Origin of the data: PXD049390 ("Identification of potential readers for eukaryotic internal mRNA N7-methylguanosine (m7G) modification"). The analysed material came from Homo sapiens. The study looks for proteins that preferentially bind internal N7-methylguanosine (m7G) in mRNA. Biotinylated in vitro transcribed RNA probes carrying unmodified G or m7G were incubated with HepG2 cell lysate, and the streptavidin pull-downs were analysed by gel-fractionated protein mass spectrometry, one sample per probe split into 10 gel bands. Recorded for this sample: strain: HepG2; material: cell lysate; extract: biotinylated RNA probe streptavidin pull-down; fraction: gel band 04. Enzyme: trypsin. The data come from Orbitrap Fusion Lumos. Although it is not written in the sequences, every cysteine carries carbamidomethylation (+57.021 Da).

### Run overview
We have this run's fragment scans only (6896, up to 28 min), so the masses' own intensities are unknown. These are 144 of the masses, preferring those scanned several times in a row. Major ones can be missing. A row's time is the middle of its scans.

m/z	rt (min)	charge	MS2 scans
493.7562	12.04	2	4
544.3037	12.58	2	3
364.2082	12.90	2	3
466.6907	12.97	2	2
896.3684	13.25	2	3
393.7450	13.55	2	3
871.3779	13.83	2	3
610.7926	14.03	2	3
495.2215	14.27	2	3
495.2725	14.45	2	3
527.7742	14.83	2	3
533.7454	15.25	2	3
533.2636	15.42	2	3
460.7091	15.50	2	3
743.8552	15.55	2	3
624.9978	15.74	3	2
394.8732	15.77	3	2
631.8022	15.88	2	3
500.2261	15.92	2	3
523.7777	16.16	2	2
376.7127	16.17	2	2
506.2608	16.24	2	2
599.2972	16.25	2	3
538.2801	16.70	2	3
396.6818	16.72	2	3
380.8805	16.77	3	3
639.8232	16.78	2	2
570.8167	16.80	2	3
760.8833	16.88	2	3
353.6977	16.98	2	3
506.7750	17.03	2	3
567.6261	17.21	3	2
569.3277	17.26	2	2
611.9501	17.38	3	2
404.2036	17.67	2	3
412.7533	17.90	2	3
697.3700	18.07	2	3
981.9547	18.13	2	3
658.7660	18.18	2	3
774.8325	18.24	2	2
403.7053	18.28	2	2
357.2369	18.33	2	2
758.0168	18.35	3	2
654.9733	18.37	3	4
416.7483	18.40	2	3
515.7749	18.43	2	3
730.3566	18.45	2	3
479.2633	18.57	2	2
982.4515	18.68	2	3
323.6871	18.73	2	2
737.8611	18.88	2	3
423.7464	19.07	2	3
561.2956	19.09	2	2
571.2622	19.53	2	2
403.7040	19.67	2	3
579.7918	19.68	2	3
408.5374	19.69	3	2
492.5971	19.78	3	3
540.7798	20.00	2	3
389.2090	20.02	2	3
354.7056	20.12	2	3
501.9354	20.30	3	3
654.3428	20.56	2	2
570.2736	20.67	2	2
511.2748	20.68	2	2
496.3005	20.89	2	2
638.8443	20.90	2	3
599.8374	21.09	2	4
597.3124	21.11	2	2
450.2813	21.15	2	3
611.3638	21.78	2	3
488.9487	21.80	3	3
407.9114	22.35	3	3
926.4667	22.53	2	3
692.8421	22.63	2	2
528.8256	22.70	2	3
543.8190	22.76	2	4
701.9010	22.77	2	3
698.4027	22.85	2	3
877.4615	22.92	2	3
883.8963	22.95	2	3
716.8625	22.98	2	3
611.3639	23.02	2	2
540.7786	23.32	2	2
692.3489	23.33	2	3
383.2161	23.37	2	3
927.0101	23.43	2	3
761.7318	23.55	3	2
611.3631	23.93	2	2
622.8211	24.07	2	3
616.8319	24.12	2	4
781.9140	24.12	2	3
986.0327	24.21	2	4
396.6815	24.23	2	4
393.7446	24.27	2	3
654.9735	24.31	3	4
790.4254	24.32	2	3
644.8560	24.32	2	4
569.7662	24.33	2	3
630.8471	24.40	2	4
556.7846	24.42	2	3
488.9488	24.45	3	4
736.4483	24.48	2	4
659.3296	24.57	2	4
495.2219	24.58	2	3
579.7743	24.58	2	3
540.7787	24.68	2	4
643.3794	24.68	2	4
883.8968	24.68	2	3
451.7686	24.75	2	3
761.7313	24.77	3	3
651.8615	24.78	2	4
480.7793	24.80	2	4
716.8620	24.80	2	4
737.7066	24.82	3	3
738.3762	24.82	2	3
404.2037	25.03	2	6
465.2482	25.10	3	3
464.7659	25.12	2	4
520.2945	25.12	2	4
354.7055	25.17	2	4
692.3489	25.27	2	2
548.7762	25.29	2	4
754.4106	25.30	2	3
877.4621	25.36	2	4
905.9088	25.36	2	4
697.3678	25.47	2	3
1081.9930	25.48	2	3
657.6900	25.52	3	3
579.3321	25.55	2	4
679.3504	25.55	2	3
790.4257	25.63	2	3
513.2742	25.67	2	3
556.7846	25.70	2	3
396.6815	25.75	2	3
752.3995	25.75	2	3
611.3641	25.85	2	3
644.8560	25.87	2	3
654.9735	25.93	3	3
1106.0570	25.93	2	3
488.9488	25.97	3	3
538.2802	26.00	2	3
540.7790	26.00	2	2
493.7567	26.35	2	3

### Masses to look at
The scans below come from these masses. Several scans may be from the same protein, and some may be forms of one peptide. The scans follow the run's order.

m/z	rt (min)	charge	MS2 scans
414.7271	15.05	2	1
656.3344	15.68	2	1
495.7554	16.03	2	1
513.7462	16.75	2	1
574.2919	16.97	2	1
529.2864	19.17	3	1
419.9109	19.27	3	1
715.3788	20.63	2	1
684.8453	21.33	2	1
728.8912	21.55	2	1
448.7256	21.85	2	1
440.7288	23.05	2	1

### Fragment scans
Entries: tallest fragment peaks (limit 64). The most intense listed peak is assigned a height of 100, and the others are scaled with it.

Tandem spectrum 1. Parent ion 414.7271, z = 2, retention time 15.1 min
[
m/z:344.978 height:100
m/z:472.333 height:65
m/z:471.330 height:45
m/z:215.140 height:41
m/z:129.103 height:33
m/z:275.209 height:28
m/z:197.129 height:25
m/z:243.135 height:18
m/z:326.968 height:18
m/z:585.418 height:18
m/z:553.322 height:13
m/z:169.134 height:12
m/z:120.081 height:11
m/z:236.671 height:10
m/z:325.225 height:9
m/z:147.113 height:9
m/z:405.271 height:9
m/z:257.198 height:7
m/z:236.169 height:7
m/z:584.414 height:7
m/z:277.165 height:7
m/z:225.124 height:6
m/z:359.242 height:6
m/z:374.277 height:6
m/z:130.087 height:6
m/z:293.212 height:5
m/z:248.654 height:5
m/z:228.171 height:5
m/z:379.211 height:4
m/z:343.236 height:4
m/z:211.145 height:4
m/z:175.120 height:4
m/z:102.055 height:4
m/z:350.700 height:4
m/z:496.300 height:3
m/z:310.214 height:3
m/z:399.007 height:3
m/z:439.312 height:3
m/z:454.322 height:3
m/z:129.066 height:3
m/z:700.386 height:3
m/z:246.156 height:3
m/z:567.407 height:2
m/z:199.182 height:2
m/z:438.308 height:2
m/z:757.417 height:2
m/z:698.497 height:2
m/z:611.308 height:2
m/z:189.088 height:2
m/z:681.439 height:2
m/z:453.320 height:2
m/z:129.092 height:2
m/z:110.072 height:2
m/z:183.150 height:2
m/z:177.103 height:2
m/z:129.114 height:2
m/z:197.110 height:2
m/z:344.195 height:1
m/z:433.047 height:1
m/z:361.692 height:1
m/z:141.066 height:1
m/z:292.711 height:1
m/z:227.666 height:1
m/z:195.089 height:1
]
Fragment matches:
* 110.07 = immonium H
* 120.08 = immonium F
* 129.07 = b2
* 129.11 = immonium R
* 175.12 = y1
* 246.16 = y2
* 248.65 = y4++
* 277.17 = y5++
* 350.70 = y6++
* 359.24 = y3
* 379.21 = y7++
* 496.30 = y4
* 553.32 = y5
* 700.39 = y6
* 757.42 = y7
Proposed peptide: AGFGHLAR [high]
Source protein: ATP-dependent RNA helicase DHX58 (DHX58, Q96C10)

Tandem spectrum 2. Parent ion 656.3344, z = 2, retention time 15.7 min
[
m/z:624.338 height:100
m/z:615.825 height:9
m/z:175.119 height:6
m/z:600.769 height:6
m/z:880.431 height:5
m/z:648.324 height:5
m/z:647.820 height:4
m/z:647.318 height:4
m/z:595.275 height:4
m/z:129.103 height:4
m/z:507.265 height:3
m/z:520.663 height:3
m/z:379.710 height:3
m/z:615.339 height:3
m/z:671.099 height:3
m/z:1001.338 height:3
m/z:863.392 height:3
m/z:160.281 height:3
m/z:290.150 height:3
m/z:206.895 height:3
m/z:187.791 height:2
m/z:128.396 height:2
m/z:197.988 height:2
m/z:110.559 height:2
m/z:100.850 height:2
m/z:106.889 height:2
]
Fragment matches:
* 175.12 = y1
* 507.27 = y4
* 624.34 = precursor-CH4SO++
* 647.32 = precursor-H2O++
* 647.82 = precursor-NH3++
* 648.32 = precursor-NH3++ M+1
* 863.39 = y7-NH3
* 880.43 = y7
Proposed peptide: KM(ox)RPFEGFQR [high]
Source protein: Heterogeneous nuclear ribonucleoprotein U-like protein 1 (HNRNPUL1, Q9BUJ2)

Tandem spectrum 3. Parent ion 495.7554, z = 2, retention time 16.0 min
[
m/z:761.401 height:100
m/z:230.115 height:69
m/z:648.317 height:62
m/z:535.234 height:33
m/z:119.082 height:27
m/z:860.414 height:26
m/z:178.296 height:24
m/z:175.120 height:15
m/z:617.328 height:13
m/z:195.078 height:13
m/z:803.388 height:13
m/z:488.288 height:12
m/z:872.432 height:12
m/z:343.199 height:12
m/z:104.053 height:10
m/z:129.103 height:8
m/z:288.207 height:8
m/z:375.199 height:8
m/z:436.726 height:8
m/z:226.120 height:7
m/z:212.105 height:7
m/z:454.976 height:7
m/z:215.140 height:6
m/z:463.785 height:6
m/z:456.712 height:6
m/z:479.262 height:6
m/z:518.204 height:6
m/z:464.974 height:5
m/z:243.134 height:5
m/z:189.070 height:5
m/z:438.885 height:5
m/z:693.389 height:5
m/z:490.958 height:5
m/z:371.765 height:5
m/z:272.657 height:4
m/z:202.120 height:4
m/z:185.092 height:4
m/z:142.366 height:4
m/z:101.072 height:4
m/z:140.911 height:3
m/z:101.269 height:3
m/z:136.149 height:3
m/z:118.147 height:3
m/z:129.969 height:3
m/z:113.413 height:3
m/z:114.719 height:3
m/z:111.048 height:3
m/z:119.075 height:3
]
Fragment matches:
* 101.07 = immonium Q
* 175.12 = y1
* 202.12 = a2
* 212.11 = b2-H2O
* 230.12 = b2
* 343.20 = b3
* 375.20 = y3
* 518.20 = y4-NH3
* 535.23 = y4
* 648.32 = y5
* 761.40 = y6
* 872.43 = y7-NH3
Proposed peptide: TQILCAER [very high]
Source protein: ATP-dependent RNA helicase DHX58 (DHX58, Q96C10)

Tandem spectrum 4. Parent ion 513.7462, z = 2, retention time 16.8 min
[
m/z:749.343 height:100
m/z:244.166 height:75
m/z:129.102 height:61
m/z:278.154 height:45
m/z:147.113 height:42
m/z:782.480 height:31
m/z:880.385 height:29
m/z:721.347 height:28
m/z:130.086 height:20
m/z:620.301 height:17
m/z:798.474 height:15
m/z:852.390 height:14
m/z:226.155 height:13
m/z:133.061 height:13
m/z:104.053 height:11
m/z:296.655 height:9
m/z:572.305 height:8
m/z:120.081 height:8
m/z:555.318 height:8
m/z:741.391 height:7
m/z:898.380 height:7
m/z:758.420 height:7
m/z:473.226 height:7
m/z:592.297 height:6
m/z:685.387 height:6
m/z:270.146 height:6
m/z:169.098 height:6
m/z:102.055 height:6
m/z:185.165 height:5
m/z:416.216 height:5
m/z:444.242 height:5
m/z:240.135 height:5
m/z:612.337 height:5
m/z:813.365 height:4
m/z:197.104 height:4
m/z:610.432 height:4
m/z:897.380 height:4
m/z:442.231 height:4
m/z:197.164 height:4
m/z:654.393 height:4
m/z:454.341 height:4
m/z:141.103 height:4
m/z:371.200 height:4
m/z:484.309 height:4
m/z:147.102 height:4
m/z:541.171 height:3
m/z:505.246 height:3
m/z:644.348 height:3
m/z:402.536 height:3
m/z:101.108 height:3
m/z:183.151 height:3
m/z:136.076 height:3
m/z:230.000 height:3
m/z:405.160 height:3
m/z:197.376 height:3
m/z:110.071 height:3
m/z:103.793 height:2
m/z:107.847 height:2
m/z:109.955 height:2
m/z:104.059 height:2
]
Fragment matches:
* 101.11 = immonium K
* 102.06 = immonium E
* 104.05 = immonium M
* 120.08 = immonium F
* 129.10 = y1-H2O
* 130.09 = y1-NH3
* 147.11 = y1
* 197.10 = b2-NH3
* 278.15 = y2
* 473.23 = b4
* 620.30 = b5
* 721.35 = a6
* 749.34 = b6
* 813.37 = y6
* 852.39 = a7
* 880.39 = b7
Proposed peptide: GRVCFEMK [high]
Source protein: Heterogeneous nuclear ribonucleoprotein U-like protein 1 (HNRNPUL1, Q9BUJ2)
Another precursor seems to contribute: KVLLGVGDPK, charge 2, m/z 513.32; its peaks: y2 244.17, y4 416.22, b4 454.34, y6 572.31, b6 610.43, y7 685.39, b8 782.48, y8 798.47

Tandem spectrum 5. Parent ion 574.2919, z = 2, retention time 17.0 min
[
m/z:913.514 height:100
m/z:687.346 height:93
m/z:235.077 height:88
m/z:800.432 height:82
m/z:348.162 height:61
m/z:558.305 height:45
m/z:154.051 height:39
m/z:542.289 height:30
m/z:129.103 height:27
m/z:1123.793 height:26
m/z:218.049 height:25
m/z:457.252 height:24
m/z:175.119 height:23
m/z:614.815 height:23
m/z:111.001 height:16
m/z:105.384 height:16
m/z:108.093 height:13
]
Fragment matches:
* 175.12 = y1
* 235.08 = b2
* 348.16 = b3
* 457.25 = y4
* 558.31 = y5
* 687.35 = y6
* 800.43 = y7
* 913.51 = y8
Proposed peptide: SM(ox)LLETPQGR [very high]
Source protein: ATP-dependent RNA helicase DHX58 (DHX58, Q96C10)

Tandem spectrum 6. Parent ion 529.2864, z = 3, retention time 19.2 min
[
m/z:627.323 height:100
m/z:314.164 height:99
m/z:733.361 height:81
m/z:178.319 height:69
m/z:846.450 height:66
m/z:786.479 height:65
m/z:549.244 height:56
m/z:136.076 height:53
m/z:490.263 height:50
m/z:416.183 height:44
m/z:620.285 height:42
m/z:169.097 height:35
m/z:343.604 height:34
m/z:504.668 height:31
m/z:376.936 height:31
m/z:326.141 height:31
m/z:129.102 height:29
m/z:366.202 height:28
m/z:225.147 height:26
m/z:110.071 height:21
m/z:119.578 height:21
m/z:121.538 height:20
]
Fragment matches:
* 110.07 = immonium H
* 136.08 = immonium Y
* 314.16 = y5++
* 490.26 = y4
* 549.24 = b4
* 620.29 = b5
* 627.32 = y5
* 733.36 = b6
* 846.45 = b7
Proposed peptide: RYNDALLIHDTVR [very high]
Source protein: ATP-dependent RNA helicase DHX58 (DHX58, Q96C10)

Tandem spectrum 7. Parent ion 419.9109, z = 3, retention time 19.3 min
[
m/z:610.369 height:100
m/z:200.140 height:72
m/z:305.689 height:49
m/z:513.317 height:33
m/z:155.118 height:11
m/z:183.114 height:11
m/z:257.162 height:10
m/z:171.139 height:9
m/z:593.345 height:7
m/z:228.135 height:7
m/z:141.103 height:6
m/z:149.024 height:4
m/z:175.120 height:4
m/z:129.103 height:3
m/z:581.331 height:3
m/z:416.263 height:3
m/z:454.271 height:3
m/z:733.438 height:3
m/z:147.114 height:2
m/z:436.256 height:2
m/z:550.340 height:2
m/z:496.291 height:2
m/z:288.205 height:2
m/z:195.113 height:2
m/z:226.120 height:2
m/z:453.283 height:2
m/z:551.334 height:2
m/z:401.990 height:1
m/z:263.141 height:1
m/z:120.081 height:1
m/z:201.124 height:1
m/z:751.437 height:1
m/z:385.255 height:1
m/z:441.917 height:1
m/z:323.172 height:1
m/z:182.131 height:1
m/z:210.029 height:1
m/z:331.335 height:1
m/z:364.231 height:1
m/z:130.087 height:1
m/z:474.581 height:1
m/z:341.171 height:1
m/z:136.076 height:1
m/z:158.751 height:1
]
Fragment matches: nothing assigned
Proposed peptide: no peptide assigned

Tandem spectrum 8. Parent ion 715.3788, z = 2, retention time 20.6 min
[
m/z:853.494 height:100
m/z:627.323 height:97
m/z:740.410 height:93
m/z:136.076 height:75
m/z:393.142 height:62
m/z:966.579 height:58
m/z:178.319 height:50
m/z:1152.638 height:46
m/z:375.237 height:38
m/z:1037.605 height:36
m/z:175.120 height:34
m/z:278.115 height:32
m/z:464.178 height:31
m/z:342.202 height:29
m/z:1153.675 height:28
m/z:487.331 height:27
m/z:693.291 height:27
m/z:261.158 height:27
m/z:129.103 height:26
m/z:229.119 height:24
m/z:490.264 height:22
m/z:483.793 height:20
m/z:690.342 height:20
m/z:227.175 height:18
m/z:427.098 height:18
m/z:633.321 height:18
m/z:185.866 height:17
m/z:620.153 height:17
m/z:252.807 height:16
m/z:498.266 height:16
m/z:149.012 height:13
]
Against scan 6, this peptide measures about 156.09 Da lighter. The peaks in common include that scan's y4 and y5. Shifted by that mass: scan 6's b4 to 393.14 (b3 here), b7 to 690.34 (b6 here).
Fragment matches:
* 136.08 = immonium Y
* 175.12 = y1
* 227.18 = LL internal
* 278.12 = b2
* 375.24 = y3
* 393.14 = b3
* 464.18 = b4
* 483.79 = y8++
* 490.26 = y4
* 627.32 = y5
* 690.34 = b6
* 740.41 = y6
* 853.49 = y7
* 966.58 = y8
* 1037.61 = y9
* 1152.64 = y10
Proposed peptide: YNDALLIHDTVR [very high]
Source protein: ATP-dependent RNA helicase DHX58 (DHX58, Q96C10)

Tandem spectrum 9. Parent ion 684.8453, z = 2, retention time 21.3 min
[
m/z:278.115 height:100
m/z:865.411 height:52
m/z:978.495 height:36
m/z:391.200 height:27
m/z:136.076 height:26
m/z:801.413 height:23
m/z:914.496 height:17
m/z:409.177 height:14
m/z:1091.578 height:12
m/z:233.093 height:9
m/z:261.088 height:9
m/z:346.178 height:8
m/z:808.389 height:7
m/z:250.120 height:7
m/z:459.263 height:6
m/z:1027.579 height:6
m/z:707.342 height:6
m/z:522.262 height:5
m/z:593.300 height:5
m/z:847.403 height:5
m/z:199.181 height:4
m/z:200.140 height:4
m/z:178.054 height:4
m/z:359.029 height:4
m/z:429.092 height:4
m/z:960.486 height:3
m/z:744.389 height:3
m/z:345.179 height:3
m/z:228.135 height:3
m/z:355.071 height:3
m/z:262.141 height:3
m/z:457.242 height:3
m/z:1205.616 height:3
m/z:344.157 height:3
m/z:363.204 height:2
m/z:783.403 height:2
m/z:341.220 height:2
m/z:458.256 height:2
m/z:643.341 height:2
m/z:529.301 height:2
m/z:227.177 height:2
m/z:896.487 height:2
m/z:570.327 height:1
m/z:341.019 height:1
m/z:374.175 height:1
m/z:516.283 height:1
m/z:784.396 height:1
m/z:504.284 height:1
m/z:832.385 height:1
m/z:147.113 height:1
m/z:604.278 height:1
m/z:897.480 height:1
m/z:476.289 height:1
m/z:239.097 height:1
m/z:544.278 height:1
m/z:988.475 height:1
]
Fragment matches:
* 136.08 = immonium Y
* 147.11 = y1
* 199.18 = IL-CO internal
* 200.14 = NI-CO internal
* 227.18 = IL internal
* 228.14 = NI internal
* 250.12 = a2
* 261.09 = b2-NH3
* 262.14 = y2
* 278.12 = b2
* 341.22 = NIL internal
* 344.16 = GTNA internal
* 345.18 = y3-CH4SO
* 363.20 = a3
* 374.18 = b3-NH3
* 391.20 = b3
* 409.18 = y3
* 476.29 = a4
* 504.28 = b4
* 522.26 = y4
* 529.30 = y5-CH4SO
* 544.28 = b5-NH3
* 593.30 = y5
* 643.34 = y6-CH4SO
* 707.34 = y6
* 744.39 = y7-CH4SO
* 801.41 = y8-CH4SO
* 808.39 = y7
* 847.40 = y8-H2O
* 865.41 = y8
* 914.50 = y9-CH4SO
* 960.49 = y9-H2O
* 978.50 = y9
* 1027.58 = y10-CH4SO
* 1091.58 = y10
* 1205.62 = y11
Proposed peptide: YNILGTNAIM(ox)DK [very high]
Source protein: Heterogeneous nuclear ribonucleoprotein U-like protein 1 (HNRNPUL1, Q9BUJ2)

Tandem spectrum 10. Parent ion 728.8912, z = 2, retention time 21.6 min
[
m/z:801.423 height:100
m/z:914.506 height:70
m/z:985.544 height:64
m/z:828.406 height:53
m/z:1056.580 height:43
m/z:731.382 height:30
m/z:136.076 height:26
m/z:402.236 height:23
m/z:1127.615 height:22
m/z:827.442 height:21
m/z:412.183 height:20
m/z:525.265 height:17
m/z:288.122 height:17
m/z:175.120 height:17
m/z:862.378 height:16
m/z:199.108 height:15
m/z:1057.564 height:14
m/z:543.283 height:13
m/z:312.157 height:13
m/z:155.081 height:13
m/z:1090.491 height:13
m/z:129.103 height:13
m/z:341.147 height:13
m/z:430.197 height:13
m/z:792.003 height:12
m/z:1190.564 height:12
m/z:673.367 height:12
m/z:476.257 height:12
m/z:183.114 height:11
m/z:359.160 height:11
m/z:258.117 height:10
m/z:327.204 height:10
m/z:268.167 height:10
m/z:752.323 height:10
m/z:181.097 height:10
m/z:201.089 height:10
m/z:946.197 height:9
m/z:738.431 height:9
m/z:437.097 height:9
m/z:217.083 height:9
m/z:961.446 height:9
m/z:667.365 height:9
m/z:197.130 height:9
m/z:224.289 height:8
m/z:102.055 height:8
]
Fragment matches:
* 102.06 = immonium E
* 175.12 = y1
* 183.11 = b2-H2O
* 201.09 = EA internal
* 217.08 = SE internal
* 312.16 = b3-H2O
* 327.20 = AAAL internal
* 359.16 = SEAA internal
* 525.27 = b6-H2O
* 543.28 = b6
* 673.37 = y5
* 801.42 = y7
* 914.51 = y8
* 985.54 = y9
* 1056.58 = y10
* 1127.62 = y11
Proposed peptide: LSEAAALAGLQEQR [very high]
Source protein: ATP-dependent RNA helicase DHX58 (DHX58, Q96C10)

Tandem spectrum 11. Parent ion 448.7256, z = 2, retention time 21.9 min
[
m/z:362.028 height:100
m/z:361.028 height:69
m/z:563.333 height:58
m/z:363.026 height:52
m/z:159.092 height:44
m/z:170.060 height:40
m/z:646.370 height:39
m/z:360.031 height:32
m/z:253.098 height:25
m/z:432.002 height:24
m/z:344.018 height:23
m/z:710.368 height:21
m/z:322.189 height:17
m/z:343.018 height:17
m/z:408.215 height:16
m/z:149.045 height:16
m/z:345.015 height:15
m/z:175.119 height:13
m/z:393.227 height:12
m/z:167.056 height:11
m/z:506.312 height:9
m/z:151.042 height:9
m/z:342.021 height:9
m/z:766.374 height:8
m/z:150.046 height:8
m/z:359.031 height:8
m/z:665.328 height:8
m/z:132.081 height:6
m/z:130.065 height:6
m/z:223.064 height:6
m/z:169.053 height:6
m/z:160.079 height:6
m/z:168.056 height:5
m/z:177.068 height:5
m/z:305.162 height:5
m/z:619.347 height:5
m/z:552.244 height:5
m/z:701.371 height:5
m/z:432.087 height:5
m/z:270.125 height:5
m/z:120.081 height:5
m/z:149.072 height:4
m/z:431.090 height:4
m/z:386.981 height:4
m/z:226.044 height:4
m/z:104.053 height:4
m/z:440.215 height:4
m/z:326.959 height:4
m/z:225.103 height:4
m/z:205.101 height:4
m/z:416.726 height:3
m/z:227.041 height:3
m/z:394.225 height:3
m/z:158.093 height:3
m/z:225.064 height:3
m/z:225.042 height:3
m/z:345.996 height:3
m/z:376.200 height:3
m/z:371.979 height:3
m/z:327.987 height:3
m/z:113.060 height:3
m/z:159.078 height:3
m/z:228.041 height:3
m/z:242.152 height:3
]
Fragment matches:
* 104.05 = immonium M
* 120.08 = immonium F
* 158.09 = y1-NH3
* 159.09 = immonium W
* 175.12 = y1
* 242.15 = GIA internal
* 270.13 = b2-CH4SO
* 305.16 = y2-NH3
* 322.19 = y2
* 376.20 = y3-NH3
* 393.23 = y3
* 416.73 = precursor-CH4SO++
* 440.22 = precursor-NH3++
* 506.31 = y4
* 563.33 = y5
* 646.37 = y6-CH4SO
* 710.37 = y6
Proposed peptide: WM(ox)GIAFR [very high]
Source protein: Heterogeneous nuclear ribonucleoprotein U-like protein 1 (HNRNPUL1, Q9BUJ2)

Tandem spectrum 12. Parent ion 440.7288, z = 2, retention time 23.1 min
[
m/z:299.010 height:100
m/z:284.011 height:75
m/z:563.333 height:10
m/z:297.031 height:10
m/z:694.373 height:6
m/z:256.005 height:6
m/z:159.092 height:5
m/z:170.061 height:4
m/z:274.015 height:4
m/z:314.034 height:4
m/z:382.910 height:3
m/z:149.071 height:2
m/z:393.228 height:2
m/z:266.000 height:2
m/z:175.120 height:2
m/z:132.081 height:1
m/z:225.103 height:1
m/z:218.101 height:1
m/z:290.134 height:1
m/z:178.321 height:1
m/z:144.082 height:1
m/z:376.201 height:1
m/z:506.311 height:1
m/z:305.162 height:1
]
Against scan 11, this peptide measures about 15.99 Da lighter. Shared peaks include that scan's y1, y3, y4 and y5. Shifted by that mass: that scan's y6 to 694.37.
Fragment matches:
* 159.09 = immonium W
* 175.12 = y1
* 290.13 = a2
* 305.16 = y2-NH3
* 376.20 = y3-NH3
* 393.23 = y3
* 506.31 = y4
* 563.33 = y5
* 694.37 = y6
Proposed peptide: WMGIAFR [high]
Source protein: Heterogeneous nuclear ribonucleoprotein U-like protein 1 (HNRNPUL1, Q9BUJ2)

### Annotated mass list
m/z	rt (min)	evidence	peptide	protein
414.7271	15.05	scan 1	AGFGHLAR	DHX58
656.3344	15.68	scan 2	KM(ox)RPFEGFQR	HNRNPUL1
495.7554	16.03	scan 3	TQILCAER	DHX58
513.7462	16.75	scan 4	GRVCFEMK	HNRNPUL1
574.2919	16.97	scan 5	SM(ox)LLETPQGR	DHX58
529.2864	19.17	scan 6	RYNDALLIHDTVR	DHX58
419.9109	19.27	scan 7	not assigned	-
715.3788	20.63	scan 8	YNDALLIHDTVR	DHX58
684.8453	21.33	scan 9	YNILGTNAIM(ox)DK	HNRNPUL1
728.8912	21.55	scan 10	LSEAAALAGLQEQR	DHX58
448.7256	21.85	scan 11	WM(ox)GIAFR	HNRNPUL1
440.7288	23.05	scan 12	WMGIAFR	HNRNPUL1

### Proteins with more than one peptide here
- Scans 1, 3, 5, 6, 8 and 10: 6 peptides of ATP-dependent RNA helicase DHX58 (DHX58, Q96C10). These scans cover residues 88-95, 265-278, 286-298, 318-325 and 637-646 of its 678 residues.
- Scans 2, 4, 9, 11 and 12: 4 peptides of Heterogeneous nuclear ribonucleoprotein U-like protein 1 (HNRNPUL1, Q9BUJ2). These scans cover residues 255-262, 351-357, 450-461 and 517-526 of its 856 residues.